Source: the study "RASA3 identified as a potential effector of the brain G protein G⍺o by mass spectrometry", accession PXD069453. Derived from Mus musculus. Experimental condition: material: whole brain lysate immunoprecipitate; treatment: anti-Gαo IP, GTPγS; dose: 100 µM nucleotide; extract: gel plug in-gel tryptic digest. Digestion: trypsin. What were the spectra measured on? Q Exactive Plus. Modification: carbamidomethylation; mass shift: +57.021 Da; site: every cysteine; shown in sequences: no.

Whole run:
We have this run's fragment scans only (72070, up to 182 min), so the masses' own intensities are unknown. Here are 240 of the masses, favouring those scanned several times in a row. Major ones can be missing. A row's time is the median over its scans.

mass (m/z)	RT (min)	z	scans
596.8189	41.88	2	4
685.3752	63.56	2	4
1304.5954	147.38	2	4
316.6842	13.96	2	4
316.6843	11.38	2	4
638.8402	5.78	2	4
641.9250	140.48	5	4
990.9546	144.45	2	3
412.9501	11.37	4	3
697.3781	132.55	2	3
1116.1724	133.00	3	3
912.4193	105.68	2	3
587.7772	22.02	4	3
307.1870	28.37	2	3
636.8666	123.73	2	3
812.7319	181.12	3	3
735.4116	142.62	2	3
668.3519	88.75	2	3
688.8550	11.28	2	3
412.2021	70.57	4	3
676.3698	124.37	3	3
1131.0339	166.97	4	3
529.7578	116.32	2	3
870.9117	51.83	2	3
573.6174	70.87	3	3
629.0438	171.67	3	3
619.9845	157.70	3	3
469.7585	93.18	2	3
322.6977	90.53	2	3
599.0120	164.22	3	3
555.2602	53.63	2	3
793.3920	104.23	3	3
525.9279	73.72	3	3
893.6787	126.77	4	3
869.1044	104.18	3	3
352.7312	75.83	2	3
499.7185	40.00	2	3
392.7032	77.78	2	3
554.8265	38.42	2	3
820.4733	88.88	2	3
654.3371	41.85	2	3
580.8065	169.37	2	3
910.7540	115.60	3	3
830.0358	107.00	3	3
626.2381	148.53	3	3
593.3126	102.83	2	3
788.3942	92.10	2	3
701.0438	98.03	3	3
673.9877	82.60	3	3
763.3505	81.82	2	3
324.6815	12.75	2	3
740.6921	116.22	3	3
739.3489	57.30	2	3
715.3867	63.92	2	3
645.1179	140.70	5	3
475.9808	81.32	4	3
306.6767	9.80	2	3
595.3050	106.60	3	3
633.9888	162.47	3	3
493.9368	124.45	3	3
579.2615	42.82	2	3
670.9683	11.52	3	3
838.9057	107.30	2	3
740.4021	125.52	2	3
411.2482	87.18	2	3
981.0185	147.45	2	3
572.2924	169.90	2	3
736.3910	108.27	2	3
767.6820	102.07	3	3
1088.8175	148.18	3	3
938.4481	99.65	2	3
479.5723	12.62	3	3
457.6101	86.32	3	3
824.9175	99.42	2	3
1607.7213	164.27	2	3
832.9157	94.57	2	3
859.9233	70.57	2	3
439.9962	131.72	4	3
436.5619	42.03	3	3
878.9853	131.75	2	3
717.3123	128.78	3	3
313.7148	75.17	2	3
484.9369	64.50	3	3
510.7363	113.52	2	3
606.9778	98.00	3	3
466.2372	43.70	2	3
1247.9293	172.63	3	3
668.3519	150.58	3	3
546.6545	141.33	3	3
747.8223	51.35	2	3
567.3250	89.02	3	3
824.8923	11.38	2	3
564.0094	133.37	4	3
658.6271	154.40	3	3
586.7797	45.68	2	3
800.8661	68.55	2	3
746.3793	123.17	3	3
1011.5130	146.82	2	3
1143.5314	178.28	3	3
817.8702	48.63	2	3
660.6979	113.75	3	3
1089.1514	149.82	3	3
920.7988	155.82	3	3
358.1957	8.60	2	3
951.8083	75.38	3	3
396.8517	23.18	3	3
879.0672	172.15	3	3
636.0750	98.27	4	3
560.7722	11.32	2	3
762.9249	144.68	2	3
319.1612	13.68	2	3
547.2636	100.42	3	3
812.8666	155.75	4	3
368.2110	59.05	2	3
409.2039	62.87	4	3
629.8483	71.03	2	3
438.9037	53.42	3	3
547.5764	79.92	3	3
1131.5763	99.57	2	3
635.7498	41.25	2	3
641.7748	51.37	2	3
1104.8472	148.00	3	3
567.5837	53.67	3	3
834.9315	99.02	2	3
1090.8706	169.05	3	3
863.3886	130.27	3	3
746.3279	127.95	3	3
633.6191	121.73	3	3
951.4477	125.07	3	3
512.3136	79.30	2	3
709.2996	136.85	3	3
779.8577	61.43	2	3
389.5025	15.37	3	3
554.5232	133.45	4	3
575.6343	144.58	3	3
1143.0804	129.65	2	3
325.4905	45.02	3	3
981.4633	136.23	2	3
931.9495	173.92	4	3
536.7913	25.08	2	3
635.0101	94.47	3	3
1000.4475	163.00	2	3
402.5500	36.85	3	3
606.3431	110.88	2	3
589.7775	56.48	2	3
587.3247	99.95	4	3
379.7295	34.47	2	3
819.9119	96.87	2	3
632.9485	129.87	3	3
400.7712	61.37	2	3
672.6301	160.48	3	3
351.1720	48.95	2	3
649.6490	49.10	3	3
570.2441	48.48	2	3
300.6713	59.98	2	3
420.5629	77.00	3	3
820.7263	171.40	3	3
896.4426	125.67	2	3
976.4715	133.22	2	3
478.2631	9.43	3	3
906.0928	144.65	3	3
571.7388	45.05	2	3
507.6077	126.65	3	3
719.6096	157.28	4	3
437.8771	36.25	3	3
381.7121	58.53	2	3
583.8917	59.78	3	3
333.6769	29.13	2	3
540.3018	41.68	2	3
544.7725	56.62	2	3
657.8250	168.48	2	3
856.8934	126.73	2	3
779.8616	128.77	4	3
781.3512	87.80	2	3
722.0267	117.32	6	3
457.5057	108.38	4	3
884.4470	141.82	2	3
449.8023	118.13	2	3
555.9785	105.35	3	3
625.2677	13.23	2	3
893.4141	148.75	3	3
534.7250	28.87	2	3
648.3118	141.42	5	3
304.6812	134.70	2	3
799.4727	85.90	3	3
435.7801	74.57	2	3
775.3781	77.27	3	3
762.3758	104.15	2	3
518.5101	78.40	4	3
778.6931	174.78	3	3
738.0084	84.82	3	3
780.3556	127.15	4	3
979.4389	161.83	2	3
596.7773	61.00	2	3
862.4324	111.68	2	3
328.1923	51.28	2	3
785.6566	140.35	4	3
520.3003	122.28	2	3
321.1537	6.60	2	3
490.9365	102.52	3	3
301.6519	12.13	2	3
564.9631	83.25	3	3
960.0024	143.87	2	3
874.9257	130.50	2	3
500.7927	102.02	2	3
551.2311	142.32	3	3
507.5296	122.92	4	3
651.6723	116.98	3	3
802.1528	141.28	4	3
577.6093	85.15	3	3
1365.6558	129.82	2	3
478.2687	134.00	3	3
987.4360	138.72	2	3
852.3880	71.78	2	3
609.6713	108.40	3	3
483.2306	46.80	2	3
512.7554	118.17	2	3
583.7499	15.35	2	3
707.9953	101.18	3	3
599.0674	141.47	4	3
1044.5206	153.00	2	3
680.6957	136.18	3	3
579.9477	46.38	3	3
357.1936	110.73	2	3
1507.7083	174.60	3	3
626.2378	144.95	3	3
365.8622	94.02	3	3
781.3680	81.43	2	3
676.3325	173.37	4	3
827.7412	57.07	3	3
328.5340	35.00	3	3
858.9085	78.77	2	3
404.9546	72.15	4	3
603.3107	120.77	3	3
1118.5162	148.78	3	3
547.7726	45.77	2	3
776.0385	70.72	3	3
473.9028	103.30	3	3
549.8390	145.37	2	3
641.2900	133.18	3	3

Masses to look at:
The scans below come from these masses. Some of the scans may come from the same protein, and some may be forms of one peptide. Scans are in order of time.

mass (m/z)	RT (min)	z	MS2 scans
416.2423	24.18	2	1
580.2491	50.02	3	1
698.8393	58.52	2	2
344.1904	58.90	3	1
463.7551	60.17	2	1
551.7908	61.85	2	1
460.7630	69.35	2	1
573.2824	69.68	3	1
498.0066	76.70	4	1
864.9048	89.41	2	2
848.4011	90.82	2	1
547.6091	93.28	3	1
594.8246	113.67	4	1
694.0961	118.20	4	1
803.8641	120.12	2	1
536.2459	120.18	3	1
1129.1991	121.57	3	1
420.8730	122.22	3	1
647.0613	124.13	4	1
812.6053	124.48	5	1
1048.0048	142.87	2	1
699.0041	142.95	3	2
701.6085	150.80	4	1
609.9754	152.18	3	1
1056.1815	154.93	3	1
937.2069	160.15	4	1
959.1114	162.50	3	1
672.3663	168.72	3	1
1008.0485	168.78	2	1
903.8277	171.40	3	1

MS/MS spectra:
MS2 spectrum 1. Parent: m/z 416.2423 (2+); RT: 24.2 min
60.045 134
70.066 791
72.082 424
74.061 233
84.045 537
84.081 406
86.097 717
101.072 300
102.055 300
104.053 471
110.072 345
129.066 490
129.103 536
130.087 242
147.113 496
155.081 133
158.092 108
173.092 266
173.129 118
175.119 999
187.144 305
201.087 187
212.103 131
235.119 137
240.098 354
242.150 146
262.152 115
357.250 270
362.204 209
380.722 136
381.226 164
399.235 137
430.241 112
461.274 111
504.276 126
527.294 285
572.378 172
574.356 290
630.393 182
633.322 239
Annotated peaks: 147.113 y1, 357.250 y3, 572.378 y5, 380.722 y7²⁺, 129.066 b2, 129.103 y1-H2O, 130.087 y1-NH3, 101.072 a2, 60.045 imm S, 70.066 imm P, 84.081 imm K-NH3, 86.097 imm L/I, 104.053 imm M
Best candidate: AGMSKPIK (confidence 99%)
Source protein: Actin-related protein 10 (Actr10, Q9QZB7)

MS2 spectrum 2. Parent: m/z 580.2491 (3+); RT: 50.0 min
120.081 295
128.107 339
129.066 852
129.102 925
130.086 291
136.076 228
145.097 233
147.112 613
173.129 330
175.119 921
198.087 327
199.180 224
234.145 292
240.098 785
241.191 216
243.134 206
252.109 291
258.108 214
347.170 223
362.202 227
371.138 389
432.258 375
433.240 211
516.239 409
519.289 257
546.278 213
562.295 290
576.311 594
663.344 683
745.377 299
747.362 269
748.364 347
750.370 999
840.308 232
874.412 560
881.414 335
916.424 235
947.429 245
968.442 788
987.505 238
Annotated peaks: 175.119 y1, 432.258 y4, 519.289 y5, 576.311 y6, 663.344 y7, 750.370 y8, 881.414 y9, 968.442 y10, 258.108 b2, 240.098 b2-H2O, 371.138 b3-H2O, 840.308 b7-H2O, 252.109 internal-NH
Best candidate: EQMMNHSMSSGSGSLR (confidence 99%)
Source protein: Disks large homolog 2 (Dlg2, Q91XM9)

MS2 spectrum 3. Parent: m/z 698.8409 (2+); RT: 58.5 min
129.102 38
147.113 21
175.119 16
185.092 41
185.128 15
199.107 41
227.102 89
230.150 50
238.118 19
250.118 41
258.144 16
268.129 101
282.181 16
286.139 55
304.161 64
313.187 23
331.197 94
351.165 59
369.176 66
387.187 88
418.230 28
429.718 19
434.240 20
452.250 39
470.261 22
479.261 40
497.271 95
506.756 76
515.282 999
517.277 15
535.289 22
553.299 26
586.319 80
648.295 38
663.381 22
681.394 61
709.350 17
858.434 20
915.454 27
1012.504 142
Annotated peaks: 175.119 y1, 304.161 y2, 648.295 y6, 858.434 y8, 429.718 y8²⁺, 915.454 y9, 1012.504 y10, 506.756 y10²⁺, 238.118 b3-H2O
Best candidate: GTPEPGPLGATDER (confidence 90%)
Source protein: Aspartyl aminopeptidase (Dnpep, Q9Z2W0)

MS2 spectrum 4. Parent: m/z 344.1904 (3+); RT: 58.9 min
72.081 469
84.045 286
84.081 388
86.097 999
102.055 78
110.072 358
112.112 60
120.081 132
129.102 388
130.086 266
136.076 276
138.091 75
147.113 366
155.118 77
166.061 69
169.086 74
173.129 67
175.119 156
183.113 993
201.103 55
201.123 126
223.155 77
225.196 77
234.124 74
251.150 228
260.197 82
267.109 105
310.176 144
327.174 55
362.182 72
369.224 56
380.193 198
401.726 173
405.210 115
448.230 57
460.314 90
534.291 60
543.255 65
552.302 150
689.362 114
Annotated peaks: 147.113 y1, 310.176 y2, 552.302 y4, 689.362 y5, 401.726 y6²⁺, 129.102 y1-H2O, 130.086 y1-NH3, 534.291 y4-H2O, 102.055 a1, 201.123 a2, 223.155 internal-LH-CO, 251.150 internal-LH, 267.109 internal-HE, 362.182 internal-LHE-H2O, 380.193 internal-LHE, 543.255 internal-HELY, 72.081 imm V, 84.045 imm E-H2O, 84.081 imm K-NH3, 86.097 imm L/I, 110.072 imm H, 136.076 imm Y
Best candidate: EVLHELYK (confidence 99%)
Source protein: V-type proton ATPase subunit C 1 (Atp6v1c1, Q9Z1G3)

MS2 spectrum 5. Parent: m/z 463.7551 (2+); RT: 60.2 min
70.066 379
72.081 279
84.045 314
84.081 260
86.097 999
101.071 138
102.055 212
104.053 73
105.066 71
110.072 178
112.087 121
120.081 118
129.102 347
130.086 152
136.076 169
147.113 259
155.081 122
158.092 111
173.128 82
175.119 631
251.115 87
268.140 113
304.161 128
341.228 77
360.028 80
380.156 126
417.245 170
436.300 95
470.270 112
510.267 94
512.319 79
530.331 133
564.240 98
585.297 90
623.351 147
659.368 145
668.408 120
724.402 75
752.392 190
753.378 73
Annotated peaks: 175.119 y1, 304.161 y2, 417.245 y3, 530.331 y4, 659.368 y5, 268.140 b2, 510.267 b4, 623.351 b5, 752.392 b6, 158.092 y1-NH3, 512.319 y4-H2O, 251.115 b2-NH3, 380.156 b3-NH3, 84.045 a1, 724.402 a6, 86.097 imm L/I, 101.071 imm Q, 102.055 imm E, 112.087 imm R-NH3
Best candidate: (-17.03)-QRELLER (confidence 99%)
Source protein: Neurabin-1 (Ppp1r9a, H3BJD6)

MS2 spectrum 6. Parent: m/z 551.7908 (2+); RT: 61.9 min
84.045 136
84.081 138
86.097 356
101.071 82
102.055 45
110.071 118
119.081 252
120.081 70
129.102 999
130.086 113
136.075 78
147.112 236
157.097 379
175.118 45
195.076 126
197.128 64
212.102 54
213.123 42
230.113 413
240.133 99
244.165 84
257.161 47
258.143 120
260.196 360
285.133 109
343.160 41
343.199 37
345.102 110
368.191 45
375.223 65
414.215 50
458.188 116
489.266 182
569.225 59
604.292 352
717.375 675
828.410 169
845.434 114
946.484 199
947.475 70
Annotated peaks: 147.112 y1, 260.196 y2, 375.223 y3, 489.266 y4, 604.292 y5, 717.375 y6, 845.434 y7, 946.484 y8, 157.097 b2, 258.143 b3, 130.086 y1-NH3, 828.410 y7-NH3, 414.215 y7-H2O²⁺, 240.133 b3-H2O, 368.191 b4-H2O, 129.102 a2, 212.102 internal-TQ-H2O, 230.113 internal-TQ, 343.160 internal-IDN, 343.199 internal-TQI, 345.102 internal-DND, 458.188 internal-IDND, 84.045 imm Q-NH3, 84.081 imm K-NH3, 86.097 imm L/I, 101.071 imm Q
Best candidate: GVTQIDNDLK (confidence 99%)
Source protein: V-type proton ATPase subunit C 1 (Atp6v1c1, Q9Z1G3)

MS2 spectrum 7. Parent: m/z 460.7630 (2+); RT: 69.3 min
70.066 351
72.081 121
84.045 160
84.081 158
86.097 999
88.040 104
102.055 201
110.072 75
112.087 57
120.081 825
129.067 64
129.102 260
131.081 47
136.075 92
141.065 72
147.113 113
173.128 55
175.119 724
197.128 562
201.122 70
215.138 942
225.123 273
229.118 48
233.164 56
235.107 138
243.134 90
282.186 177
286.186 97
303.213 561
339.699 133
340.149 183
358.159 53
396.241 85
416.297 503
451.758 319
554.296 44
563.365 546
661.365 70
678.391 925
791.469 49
Annotated peaks: 175.119 y1, 303.213 y2, 416.297 y3, 563.365 y4, 282.186 y4²⁺, 678.391 y5, 339.699 y5²⁺, 791.469 y6, 396.241 y6²⁺, 243.134 b2, 358.159 b3, 286.186 y2-NH3, 661.365 y5-NH3, 225.123 b2-H2O, 340.149 b3-H2O, 102.055 a1, 215.138 a2, 451.758 prec-H2O²⁺, 201.122 internal-LD-CO, 229.118 internal-LD, 84.045 imm E-H2O, 84.081 imm K-NH3, 86.097 imm L/I, 88.040 imm D, 112.087 imm R-NH3, 120.081 imm F
Best candidate: ELDFIKR (confidence 99%)
Source protein: Neurabin-1 (Ppp1r9a, H3BJD6)

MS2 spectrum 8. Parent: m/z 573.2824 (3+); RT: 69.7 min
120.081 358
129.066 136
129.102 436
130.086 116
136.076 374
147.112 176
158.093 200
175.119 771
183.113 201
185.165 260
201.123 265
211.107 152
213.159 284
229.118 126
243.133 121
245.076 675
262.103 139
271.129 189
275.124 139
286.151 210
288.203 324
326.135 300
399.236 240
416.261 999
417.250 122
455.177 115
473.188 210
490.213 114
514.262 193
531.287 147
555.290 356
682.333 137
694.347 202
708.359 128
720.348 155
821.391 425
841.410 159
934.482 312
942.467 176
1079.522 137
Annotated peaks: 175.119 y1, 682.333 y5, 286.151 b2, 399.236 b3, 158.093 y1-NH3, 136.076 imm Y
Best candidate: RELPPDQAEYCIAR (confidence 80%)
Source protein: Alpha-actinin-4 (Actn4, P57780) (or a close relative), if the peptide is right

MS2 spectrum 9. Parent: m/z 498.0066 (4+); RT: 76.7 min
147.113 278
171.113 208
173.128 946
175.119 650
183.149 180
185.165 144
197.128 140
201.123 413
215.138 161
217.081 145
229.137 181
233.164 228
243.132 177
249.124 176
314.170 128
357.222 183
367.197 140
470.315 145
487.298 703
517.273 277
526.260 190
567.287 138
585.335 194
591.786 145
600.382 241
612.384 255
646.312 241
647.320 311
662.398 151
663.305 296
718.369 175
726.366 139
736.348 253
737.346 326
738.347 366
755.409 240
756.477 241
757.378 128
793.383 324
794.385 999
Annotated peaks: 175.119 y1, 487.298 y4, 600.382 y5, 756.477 y7, 357.222 b3, 470.315 b4, 585.335 b5, 757.378 b7
Best candidate: RVTLDGDSEEMGVIPSKR (confidence 90%)
Source protein: Disks large homolog 2 (Dlg2, Q91XM9)

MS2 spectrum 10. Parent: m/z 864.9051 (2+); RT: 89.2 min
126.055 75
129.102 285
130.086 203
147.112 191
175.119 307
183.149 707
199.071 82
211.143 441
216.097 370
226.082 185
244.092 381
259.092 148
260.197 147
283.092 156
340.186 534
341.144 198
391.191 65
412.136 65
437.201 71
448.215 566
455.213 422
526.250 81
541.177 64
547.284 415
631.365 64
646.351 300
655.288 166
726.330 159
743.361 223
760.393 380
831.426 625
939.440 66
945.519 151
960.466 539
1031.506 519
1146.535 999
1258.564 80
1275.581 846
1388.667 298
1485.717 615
Annotated peaks: 175.119 y1, 391.191 y3, 448.215 y4, 547.284 y5, 646.351 y6, 760.393 y7, 831.426 y8, 960.466 y9, 1031.506 y10, 1146.535 y11, 1275.581 y12, 1388.667 y13, 1485.717 y14, 743.361 y14²⁺, 244.092 b2, 341.144 b3, 1258.564 y12-NH3, 226.082 b2-H2O, 437.201 b4-NH3, 216.097 a2, 183.149 internal-PL-CO, 211.143 internal-PL, 340.186 internal-EPL, 455.213 internal-PLED, 526.250 internal-PLEDA, 655.288 internal-PLEDAE
Best candidate: NEPLEDAEANVVGSER (confidence 99%)
Source protein: Neurabin-1 (Ppp1r9a, H3BJD6)

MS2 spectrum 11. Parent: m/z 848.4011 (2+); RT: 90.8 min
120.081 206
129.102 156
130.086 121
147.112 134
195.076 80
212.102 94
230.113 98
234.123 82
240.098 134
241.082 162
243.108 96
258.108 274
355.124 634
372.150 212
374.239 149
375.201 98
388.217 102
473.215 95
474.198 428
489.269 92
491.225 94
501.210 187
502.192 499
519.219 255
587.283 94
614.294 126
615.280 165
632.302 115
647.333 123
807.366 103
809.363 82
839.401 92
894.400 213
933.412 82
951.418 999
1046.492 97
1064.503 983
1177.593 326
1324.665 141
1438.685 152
Annotated peaks: 147.112 y1, 374.239 y3, 489.269 y4, 647.333 y6, 807.366 y7, 894.400 y8, 951.418 y9, 1064.503 y10, 1177.593 y11, 1324.665 y12, 1438.685 y13, 258.108 b2, 372.150 b3, 519.219 b4, 632.302 b5, 129.102 y1-H2O, 130.086 y1-NH3, 933.412 y9-H2O, 1046.492 y10-H2O, 240.098 b2-H2O, 241.082 b2-NH3, 355.124 b3-NH3, 501.210 b4-H2O, 502.192 b4-NH3, 614.294 b5-H2O, 615.280 b5-NH3, 230.113 a2, 491.225 a4, 839.401 prec-H2O²⁺, 375.201 internal-NFI, 120.081 imm F
Best candidate: QENFILGSCGTDQVK (confidence 99%)
Source protein: Protein rogdi homolog (Rogdi, Q3TDK6)

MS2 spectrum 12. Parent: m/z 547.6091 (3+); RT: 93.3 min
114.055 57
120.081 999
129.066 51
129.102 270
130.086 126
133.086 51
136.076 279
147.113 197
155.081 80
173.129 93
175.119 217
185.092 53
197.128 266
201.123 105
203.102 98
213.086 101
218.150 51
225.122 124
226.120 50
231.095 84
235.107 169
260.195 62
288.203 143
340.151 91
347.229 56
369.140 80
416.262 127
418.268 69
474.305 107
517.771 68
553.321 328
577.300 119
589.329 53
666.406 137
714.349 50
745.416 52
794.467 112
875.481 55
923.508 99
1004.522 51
Annotated peaks: 147.113 y1, 260.195 y2, 347.229 y3, 418.268 y4, 875.481 y8, 1004.522 y9, 114.055 b1, 129.102 y1-H2O, 130.086 y1-NH3, 201.123 y4-NH3²⁺, 369.140 b4-H2O
Best candidate: (+42.01)-ATDGLHENETLASLK (confidence 99%)
Source protein: Guanine nucleotide-binding protein subunit beta-5 (Gnb5, P62881)

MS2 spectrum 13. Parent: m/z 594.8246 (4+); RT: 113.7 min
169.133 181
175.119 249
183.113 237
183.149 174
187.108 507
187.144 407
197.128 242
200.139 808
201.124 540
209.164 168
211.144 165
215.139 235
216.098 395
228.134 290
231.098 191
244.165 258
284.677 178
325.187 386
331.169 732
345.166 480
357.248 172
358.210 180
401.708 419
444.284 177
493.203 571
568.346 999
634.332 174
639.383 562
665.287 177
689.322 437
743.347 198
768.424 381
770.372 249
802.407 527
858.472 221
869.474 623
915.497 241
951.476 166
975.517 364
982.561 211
Annotated peaks: 357.248 y3, 444.284 y4, 228.134 b2, 200.139 a2
Best candidate: NLSQIENVHGYVLQSHISPLK (confidence 60%)
Source protein: Disks large homolog 2 (Dlg2, Q91XM9), if the peptide is right

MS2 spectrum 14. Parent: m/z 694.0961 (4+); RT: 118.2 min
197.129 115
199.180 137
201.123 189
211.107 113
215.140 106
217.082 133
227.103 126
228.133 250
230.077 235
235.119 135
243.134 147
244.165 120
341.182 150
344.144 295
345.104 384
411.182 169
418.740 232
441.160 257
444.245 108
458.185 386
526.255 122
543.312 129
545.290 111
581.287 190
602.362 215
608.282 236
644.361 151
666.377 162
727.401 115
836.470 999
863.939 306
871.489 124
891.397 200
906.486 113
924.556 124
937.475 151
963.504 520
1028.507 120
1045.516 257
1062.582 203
Annotated peaks: 244.165 y2, 602.362 y5, 836.470 y7, 418.740 y7²⁺, 863.939 y15²⁺, 937.475 y16²⁺, 1045.516 y18²⁺, 228.133 b2, 458.185 b4, 211.107 b2-NH3, 441.160 b4-NH3, 341.182 internal-PDK, 344.144 internal-DDL, 345.104 internal-NDD
Best candidate: INDDLISEFPDKFGSCVPHTTRPK (confidence 90%)
Source protein: Disks large homolog 2 (Dlg2, Q91XM9)

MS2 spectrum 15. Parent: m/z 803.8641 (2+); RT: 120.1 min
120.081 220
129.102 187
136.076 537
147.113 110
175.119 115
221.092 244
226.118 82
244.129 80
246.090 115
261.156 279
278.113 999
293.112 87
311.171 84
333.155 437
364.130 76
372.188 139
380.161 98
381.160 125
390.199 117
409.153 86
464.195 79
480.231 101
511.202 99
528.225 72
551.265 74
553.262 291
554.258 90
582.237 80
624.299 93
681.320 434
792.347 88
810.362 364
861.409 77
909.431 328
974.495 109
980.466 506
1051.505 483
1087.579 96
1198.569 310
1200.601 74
Annotated peaks: 147.113 y1, 261.156 y2, 390.199 y3, 553.262 y4, 624.299 y5, 681.320 y6, 810.362 y7, 909.431 y8, 980.466 y9, 1051.505 y10, 1198.569 y11, 221.092 b2, 278.113 b3, 409.153 b4, 129.102 y1-H2O, 244.129 y2-NH3, 372.188 y3-H2O, 792.347 y7-H2O, 381.160 a4, 246.090 internal-GGM, 293.112 internal-YE, 120.081 imm F, 136.076 imm Y
Best candidate: YGGMFAAVEGAYENK (confidence 99%)
Source protein: Dihydropyrimidinase-related protein 1 (Crmp1, Q6P1J1)

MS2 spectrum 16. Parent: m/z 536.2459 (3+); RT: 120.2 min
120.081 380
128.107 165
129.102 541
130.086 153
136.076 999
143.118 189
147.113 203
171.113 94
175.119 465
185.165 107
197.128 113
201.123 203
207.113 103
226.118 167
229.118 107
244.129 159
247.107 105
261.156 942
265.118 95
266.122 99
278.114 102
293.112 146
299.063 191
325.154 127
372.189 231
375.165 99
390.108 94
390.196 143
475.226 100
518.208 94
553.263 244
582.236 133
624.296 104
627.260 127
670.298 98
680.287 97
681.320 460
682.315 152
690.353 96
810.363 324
Same neutral mass as scan 15, in a different charge state and at about the same time. The peaks in common include scan 15's b3, y1, y2, y3, y4, y5, y6 and y7.
Annotated peaks: 147.113 y1, 261.156 y2, 390.196 y3, 553.263 y4, 624.296 y5, 681.320 y6, 810.363 y7, 278.114 b3, 627.260 b6, 129.102 y1-H2O, 130.086 y1-NH3, 244.129 y2-NH3, 372.189 y3-H2O, 680.287 b7-H2O, 143.118 internal-AV-CO, 171.113 internal-AV, 201.123 internal-VE-CO, 229.118 internal-VE, 265.118 internal-YE-CO, 293.112 internal-YE, 120.081 imm F, 136.076 imm Y
Best candidate: YGGMFAAVEGAYENK (confidence 99%)
Source protein: Dihydropyrimidinase-related protein 1 (Crmp1, Q6P1J1)

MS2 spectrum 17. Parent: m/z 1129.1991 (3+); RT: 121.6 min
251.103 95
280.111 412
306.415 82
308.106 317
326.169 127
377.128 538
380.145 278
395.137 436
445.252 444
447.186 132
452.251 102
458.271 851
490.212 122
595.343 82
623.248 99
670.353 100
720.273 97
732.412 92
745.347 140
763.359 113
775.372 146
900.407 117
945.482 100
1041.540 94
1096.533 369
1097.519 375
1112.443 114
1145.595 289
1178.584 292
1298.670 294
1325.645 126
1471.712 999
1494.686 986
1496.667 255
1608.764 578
Annotated peaks: 445.252 y4, 775.372 y8, 945.482 y10, 1145.595 y12, 1471.712 y16, 1608.764 y17, 308.106 b2, 395.137 b3, 623.248 b5, 377.128 b3-H2O, 490.212 b4-H2O, 720.273 b6-NH3, 280.111 a2, 326.169 internal-PEV, 447.186 internal-PGYE, 595.343 internal-PEVVAV
Best candidate: CFSIDNPGYEPEVVAVHPGGDTVAVGGTDGNVR (confidence 90%)
Source protein: WD repeat-containing protein 1 (Wdr1, O88342)

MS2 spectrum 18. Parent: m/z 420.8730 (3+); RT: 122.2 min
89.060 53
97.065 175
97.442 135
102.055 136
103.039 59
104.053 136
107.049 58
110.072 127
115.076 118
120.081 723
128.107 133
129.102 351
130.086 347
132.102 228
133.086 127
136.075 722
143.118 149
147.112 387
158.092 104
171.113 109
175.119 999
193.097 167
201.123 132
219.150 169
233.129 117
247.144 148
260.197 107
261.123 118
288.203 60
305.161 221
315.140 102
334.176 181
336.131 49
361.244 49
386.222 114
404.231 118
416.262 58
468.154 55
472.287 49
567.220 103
Annotated peaks: no ion series assigned
Best candidate: none found

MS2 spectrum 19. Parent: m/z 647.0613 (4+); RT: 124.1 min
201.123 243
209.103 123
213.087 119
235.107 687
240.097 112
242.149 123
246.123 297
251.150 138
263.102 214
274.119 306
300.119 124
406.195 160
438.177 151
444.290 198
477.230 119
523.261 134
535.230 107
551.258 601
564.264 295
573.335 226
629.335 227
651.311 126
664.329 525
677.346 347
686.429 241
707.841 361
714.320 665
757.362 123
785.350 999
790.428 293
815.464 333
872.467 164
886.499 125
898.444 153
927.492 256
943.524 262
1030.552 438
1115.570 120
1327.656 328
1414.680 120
Annotated peaks: 406.195 y4, 477.230 y5, 564.264 y6, 677.346 y7, 790.428 y8, 927.492 y9, 1115.570 y11, 1327.656 y13, 664.329 y13²⁺, 1414.680 y14, 707.841 y14²⁺, 209.103 b2, 438.177 b5, 551.258 b6, 714.320 b7, 785.350 b8, 898.444 b9, 274.119 y6-NH3²⁺, 523.261 a6, 757.362 a8, 201.123 internal-IS, 213.087 internal-PD, 235.107 internal-YA, 251.150 internal-HL, 300.119 internal-SPD, 651.311 internal-PDSTHL
Best candidate: AHDGGIYAISWSPDSTHLLSASGDK (confidence 99%)
Source protein: WD repeat-containing protein 1 (Wdr1, O88342)

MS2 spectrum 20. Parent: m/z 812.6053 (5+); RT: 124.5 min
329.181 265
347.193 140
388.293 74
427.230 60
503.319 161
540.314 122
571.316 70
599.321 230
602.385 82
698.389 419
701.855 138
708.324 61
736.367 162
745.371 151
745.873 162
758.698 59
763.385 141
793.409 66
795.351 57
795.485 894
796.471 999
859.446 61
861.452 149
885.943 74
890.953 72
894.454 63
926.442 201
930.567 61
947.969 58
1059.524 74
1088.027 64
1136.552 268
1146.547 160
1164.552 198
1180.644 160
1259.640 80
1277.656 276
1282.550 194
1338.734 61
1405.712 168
Annotated peaks: 388.293 y3, 503.319 y4, 602.385 y5, 930.567 y8, 1180.644 y10, 1338.734 y12, 1059.524 y18²⁺, 1088.027 y19²⁺, 1136.552 y20²⁺, 701.855 b13²⁺, 745.371 b14²⁺, 894.454 b17²⁺, 736.367 b14-H2O²⁺, 793.409 b15-NH3²⁺, 885.943 b17-NH3²⁺, 329.181 internal-QLS, 745.873 b14²⁺ M+1
Best candidate: SSPHQLSLHSSLQSLNAPGCNFETQSASYSQLVDIKK (confidence 90%)
Source protein: E3 ubiquitin-protein ligase TRIM9 (Trim9, Q8C7M3)

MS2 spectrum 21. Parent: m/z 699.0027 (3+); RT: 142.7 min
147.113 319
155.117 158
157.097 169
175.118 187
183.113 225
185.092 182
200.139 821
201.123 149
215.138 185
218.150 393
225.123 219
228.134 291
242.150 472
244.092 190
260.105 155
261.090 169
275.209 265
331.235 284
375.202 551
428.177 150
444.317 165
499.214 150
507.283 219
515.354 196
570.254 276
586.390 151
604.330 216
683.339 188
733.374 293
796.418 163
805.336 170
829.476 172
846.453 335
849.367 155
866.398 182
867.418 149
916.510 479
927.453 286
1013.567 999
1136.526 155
Annotated peaks: 147.113 y1, 218.150 y2, 331.235 y3, 444.317 y4, 515.354 y5, 586.390 y6, 829.476 y8, 916.510 y9, 1013.567 y10, 507.283 y10²⁺, 228.134 b2, 375.202 b3, 201.123 y2-NH3, 805.336 b7-NH3, 200.139 a2, 157.097 internal-PS-CO, 185.092 internal-PS, 244.092 internal-EN, 260.105 internal-MQ, 261.090 internal-ME, 428.177 internal-PSEN, 499.214 internal-PSENA, 570.254 internal-PSENAA
Best candidate: NLFMQMGMEPSENAAIIAK (confidence 99%)
Source protein: Neurabin-1 (Ppp1r9a, H3BJD6)

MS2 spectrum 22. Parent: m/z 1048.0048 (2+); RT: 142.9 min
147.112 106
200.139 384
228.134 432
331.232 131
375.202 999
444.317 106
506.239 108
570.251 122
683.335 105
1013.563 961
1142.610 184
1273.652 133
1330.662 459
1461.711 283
Same neutral mass as scan 21, at another charge and at about the same time. Recurring here: scan 21's b2, b3, y1, y3, y4 and y10.
Annotated peaks: 147.112 y1, 331.232 y3, 444.317 y4, 1013.563 y10, 1142.610 y11, 1273.652 y12, 1330.662 y13, 1461.711 y14, 228.134 b2, 375.202 b3, 506.239 b4, 200.139 a2, 570.251 internal-PSENAA
Best candidate: NLFMQMGMEPSENAAIIAK (confidence 99%)
Source protein: Neurabin-1 (Ppp1r9a, H3BJD6)

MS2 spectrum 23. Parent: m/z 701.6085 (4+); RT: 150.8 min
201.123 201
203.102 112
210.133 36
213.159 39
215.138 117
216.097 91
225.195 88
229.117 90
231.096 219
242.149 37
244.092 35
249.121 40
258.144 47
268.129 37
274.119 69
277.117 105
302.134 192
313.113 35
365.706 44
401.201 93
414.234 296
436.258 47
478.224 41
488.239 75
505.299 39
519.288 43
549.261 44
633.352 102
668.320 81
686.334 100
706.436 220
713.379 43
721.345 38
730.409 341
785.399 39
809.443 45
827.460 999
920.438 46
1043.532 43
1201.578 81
Annotated peaks: 505.299 y5, 633.352 y7, 730.409 y8, 365.706 y8²⁺, 827.460 y9, 414.234 y9²⁺, 1043.532 y11, 231.096 b2, 302.134 b3, 401.201 b4, 488.239 b5, 686.334 b7, 785.399 b8, 713.379 y8-NH3, 809.443 y9-H2O, 668.320 b7-H2O, 203.102 a2, 201.123 internal-TV, 215.138 internal-LT, 216.097 internal-SQ, 242.149 internal-QL, 244.092 internal-EN, 249.121 internal-FE-CO, 258.144 internal-AVS, 277.117 internal-FE
Best candidate: TEAVSPTVSQLSAVFENSEPPGALTSGK (confidence 90%)
Source protein: Neurabin-1 (Ppp1r9a, H3BJD6)

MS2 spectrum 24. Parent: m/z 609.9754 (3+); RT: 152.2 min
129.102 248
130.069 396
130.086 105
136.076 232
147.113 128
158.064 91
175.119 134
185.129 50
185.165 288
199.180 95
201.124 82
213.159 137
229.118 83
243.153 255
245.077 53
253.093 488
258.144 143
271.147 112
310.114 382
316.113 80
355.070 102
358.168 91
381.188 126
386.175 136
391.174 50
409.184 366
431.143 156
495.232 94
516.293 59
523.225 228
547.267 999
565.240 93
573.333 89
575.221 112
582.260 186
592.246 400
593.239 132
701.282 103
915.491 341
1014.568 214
Annotated peaks: 147.113 y1, 915.491 y8, 1014.568 y9, 158.064 b1, 271.147 b2, 386.175 b3, 701.282 b6, 129.102 y1-H2O, 130.086 y1-NH3, 258.144 y2-H2O, 130.069 a1, 243.153 a2, 316.113 internal-DAE, 431.143 internal-DAED
Best candidate: (+26.02)-MLDAEDIVGTLRPDEK (confidence 40%)
Source protein: a variant or close relative of Alpha-actinin-4 (Actn4, P57780), if the peptide is right

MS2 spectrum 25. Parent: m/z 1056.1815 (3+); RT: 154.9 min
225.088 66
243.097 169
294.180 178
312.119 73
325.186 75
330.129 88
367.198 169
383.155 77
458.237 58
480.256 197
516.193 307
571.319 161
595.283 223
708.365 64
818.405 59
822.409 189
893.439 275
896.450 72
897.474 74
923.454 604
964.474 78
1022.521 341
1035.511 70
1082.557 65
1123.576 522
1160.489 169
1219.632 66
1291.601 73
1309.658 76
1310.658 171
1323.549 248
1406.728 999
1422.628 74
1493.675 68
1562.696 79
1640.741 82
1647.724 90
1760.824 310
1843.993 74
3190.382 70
Annotated peaks: 480.256 y4, 595.283 y5, 708.365 y6, 822.409 y7, 923.454 y8, 1022.521 y9, 1123.576 y10, 1309.658 y12, 1406.728 y13, 1843.993 y17, 243.097 b2, 330.129 b3, 516.193 b5, 1160.489 b11, 1323.549 b12, 1647.724 b15, 1760.824 b16, 225.088 b2-H2O, 312.119 b3-H2O, 383.155 b4-H2O, 325.186 internal-PLN
Best candidate: (+42.01)-AESADYSVTGHYPLNLPSVTVTNLDTFGR (confidence 85%)
Source protein: Neurabin-1 (Ppp1r9a, H3BJD6)

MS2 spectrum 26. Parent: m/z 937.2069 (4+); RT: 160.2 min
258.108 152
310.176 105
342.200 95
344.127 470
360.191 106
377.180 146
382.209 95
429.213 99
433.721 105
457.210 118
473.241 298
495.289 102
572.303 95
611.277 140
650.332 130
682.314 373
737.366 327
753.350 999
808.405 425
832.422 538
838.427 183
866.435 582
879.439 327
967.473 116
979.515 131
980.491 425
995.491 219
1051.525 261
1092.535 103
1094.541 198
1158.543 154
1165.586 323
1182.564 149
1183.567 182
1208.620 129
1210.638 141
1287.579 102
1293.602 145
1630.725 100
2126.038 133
Annotated peaks: 310.176 y2, 473.241 y3, 572.303 y4, 832.422 y6, 995.491 y7, 1158.543 y8, 1287.579 y9, 1630.725 y12, 611.277 b6, 682.314 b7, 753.350 b8, 377.180 b8²⁺, 866.435 b9, 433.721 b9²⁺, 979.515 b10, 1094.541 b11, 1165.586 b12, 879.439 b18-H2O²⁺, 258.108 internal-QE, 342.200 internal-IID, 344.127 internal-PMD, 360.191 internal-PYV, 382.209 internal-PGLN, 457.210 internal-PMDI, 495.289 internal-PGLNL
Best candidate: HLDSSAAAIIDAPMDIPGLNLSQQEYYPYVYYK (confidence 90%)
Source protein: V-type proton ATPase subunit C 1 (Atp6v1c1, Q9Z1G3)
Further peaks fit a co-eluting peptide: EKLCYVALDFEQEMATAASSSSLEK/3 at m/z 936.44, with 650.332 y6, 737.366 y7, 808.405 y8, 980.491 y10, 1051.525 y11, 1092.535 b9, 1182.564 y12

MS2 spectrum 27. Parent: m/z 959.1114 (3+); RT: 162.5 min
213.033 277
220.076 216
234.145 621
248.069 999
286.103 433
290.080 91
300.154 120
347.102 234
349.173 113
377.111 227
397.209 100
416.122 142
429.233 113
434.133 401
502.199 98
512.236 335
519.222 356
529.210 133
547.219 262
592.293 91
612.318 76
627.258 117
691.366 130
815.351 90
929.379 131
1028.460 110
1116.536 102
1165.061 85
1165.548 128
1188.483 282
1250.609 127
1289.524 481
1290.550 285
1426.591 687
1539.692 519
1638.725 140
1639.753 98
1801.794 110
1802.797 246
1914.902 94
Annotated peaks: 234.145 y2, 349.173 y3, 512.236 y4, 627.258 y5, 815.351 y7, 929.379 y8, 1028.460 y9, 1188.483 y10, 1289.524 y11, 1426.591 y12, 1539.692 y13, 1638.725 y14, 1801.794 y15, 1914.902 y16, 1165.061 y20²⁺, 248.069 b2, 377.111 b3, 434.133 b4, 547.219 b5, 416.122 b4-H2O, 529.210 b5-H2O, 1116.536 b20-NH3²⁺, 220.076 a2, 519.222 a5, 290.080 internal-CE, 300.154 internal-EGL, 347.102 internal-CEG, 429.233 internal-DSLL
Best candidate: SCEGLVDSLLYVIHTCVNTSDYDSK (confidence 99%)
Source protein: Plakophilin-4 (Pkp4, Q68FH0)

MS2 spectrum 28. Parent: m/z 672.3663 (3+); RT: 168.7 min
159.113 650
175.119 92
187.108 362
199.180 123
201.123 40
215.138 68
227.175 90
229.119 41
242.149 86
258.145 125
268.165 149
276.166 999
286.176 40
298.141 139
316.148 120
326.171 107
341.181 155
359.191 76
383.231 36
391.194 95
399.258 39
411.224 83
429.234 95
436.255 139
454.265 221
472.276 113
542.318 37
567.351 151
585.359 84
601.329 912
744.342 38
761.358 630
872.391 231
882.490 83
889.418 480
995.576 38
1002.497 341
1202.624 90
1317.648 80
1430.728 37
Annotated peaks: 175.119 y1, 276.166 y2, 391.194 y3, 601.329 y5, 761.358 y6, 889.418 y7, 1002.497 y8, 1202.624 y10, 1317.648 y11, 1430.728 y12, 187.108 b2, 258.145 b3, 359.191 b4, 472.276 b5, 585.359 b6, 872.391 y7-NH3, 341.181 b4-H2O, 454.265 b5-H2O, 567.351 b6-H2O, 882.490 b9-H2O, 995.576 b10-H2O, 159.113 a2, 199.180 internal-LI-CO, 201.123 internal-SL, 215.138 internal-TL, 227.175 internal-LI, 229.119 internal-LD, 242.149 internal-LQ, 268.165 internal-ATL-H2O, 286.176 internal-ATL, 298.141 internal-LDS-H2O, 316.148 internal-LDS, 326.171 internal-PID, 399.258 internal-ATLI, 429.234 internal-ILDS
Best candidate: SVATLILDSLLQCPIDTR (confidence 99%)
Source protein: Actin-related protein 10 (Actr10, Q9QZB7)

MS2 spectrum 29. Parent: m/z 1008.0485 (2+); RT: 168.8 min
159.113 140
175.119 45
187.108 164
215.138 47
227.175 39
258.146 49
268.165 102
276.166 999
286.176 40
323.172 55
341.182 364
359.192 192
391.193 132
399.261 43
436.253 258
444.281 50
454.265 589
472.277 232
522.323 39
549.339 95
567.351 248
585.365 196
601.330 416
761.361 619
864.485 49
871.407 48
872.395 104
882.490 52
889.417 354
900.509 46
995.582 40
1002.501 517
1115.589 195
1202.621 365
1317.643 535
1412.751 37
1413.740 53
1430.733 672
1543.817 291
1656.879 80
Same neutral mass as scan 28, at another charge and at about the same time. Shared peaks include that scan's y3, y5, y6, y7, y8, y10, y11 and y12.
Annotated peaks: 175.119 y1, 276.166 y2, 391.193 y3, 601.330 y5, 761.361 y6, 889.417 y7, 1002.501 y8, 1115.589 y9, 1202.621 y10, 1317.643 y11, 1430.733 y12, 1543.817 y13, 187.108 b2, 258.146 b3, 359.192 b4, 472.277 b5, 585.365 b6, 900.509 b9, 871.407 y7-H2O, 872.395 y7-NH3, 341.182 b4-H2O, 454.265 b5-H2O, 567.351 b6-H2O, 882.490 b9-H2O, 995.582 b10-H2O, 159.113 a2, 444.281 a5, 215.138 internal-TL, 227.175 internal-LI, 268.165 internal-ATL-H2O, 286.176 internal-ATL, 399.261 internal-ATLI
Best candidate: SVATLILDSLLQCPIDTR (confidence 99%)
Source protein: Actin-related protein 10 (Actr10, Q9QZB7)

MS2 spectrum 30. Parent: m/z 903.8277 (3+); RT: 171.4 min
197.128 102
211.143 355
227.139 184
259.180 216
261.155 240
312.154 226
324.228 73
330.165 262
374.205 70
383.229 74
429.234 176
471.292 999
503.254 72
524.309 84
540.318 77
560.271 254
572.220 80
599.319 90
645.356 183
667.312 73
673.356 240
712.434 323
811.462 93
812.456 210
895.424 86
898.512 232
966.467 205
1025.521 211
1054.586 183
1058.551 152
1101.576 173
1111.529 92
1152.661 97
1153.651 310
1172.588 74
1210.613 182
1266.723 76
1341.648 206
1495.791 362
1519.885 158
Annotated peaks: 261.155 y3, 471.292 y5, 712.434 y8, 898.512 y9, 1058.551 y10, 1172.588 y11, 330.165 b3, 429.234 b4, 1101.576 b10, 312.154 b3-H2O, 524.309 b5-H2O, 1519.885 b14-H2O, 211.143 internal-LP, 324.228 internal-LPI, 374.205 internal-PIY, 560.271 internal-PIYEG, 673.356 internal-PIYEGI
Best candidate: ESLVLPIYEGIPILNCWGALPLGGK (confidence 90%)
Source protein: Actin-related protein 10 (Actr10, Q9QZB7)

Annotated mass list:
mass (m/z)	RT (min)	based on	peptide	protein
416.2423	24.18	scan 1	AGMSKPIK	Actr10
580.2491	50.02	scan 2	EQMMNHSMSSGSGSLR	Dlg2
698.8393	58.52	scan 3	GTPEPGPLGATDER	Dnpep
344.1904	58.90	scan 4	EVLHELYK	Atp6v1c1
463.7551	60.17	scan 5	(-17.03)-QRELLER	Ppp1r9a
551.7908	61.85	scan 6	GVTQIDNDLK	Atp6v1c1
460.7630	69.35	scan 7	ELDFIKR	Ppp1r9a
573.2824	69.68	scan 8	RELPPDQAEYCIAR (uncertain)	Actn4 (or a close relative), if the peptide is right
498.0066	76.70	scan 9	RVTLDGDSEEMGVIPSKR	Dlg2
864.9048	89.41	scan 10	NEPLEDAEANVVGSER	Ppp1r9a
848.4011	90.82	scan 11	QENFILGSCGTDQVK	Rogdi
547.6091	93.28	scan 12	(+42.01)-ATDGLHENETLASLK	Gnb5
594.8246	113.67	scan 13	NLSQIENVHGYVLQSHISPLK (uncertain)	Dlg2, if the peptide is right
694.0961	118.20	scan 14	INDDLISEFPDKFGSCVPHTTRPK	Dlg2
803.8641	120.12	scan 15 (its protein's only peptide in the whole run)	YGGMFAAVEGAYENK	Crmp1 (rests on one peptide)
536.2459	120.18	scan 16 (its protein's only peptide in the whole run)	YGGMFAAVEGAYENK	Crmp1 (rests on one peptide)
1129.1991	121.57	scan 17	CFSIDNPGYEPEVVAVHPGGDTVAVGGTDGNVR	Wdr1
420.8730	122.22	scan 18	unknown	-
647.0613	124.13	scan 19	AHDGGIYAISWSPDSTHLLSASGDK	Wdr1
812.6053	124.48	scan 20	SSPHQLSLHSSLQSLNAPGCNFETQSASYSQLVDIKK	Trim9
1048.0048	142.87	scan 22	NLFMQMGMEPSENAAIIAK	Ppp1r9a
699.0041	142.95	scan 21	NLFMQMGMEPSENAAIIAK	Ppp1r9a
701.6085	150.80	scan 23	TEAVSPTVSQLSAVFENSEPPGALTSGK	Ppp1r9a
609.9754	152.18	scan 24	(+26.02)-MLDAEDIVGTLRPDEK (only a guess)	a variant or close relative of Actn4, if the peptide is right
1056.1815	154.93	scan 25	(+42.01)-AESADYSVTGHYPLNLPSVTVTNLDTFGR	Ppp1r9a
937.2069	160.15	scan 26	HLDSSAAAIIDAPMDIPGLNLSQQEYYPYVYYK	Atp6v1c1
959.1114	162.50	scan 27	SCEGLVDSLLYVIHTCVNTSDYDSK	Pkp4
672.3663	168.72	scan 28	SVATLILDSLLQCPIDTR	Actr10
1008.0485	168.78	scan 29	SVATLILDSLLQCPIDTR	Actr10
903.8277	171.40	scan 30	ESLVLPIYEGIPILNCWGALPLGGK	Actr10

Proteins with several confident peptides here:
- Scans 1, 28, 29 and 30: 3 peptides of Actin-related protein 10 (Actr10, Q9QZB7). These scans cover residues 46-53, 145-169 and 279-296 of its 417 residues.
- Scans 2, 9 and 14: 3 peptides of Disks large homolog 2 (Dlg2, Q91XM9). These scans cover residues 517-532, 583-600 and 675-698 of its 852 residues. Scan 13 may belong here too.
- Scans 4, 6 and 26: 3 peptides of V-type proton ATPase subunit C 1 (Atp6v1c1, Q9Z1G3). These scans cover residues 128-137 and 333-373 of its 382 residues.
- Scans 5, 7, 10, 21, 22, 23 and 25: 6 peptides of Neurabin-1 (Ppp1r9a, H3BJD6). These scans cover residues 68-86, 195-251, 342-357, 614-620 and 779-785 of its 1292 residues.
- Scans 17 and 19: 2 peptides of WD repeat-containing protein 1 (Wdr1, O88342). These scans cover residues 232-256 and 438-470 of its 606 residues.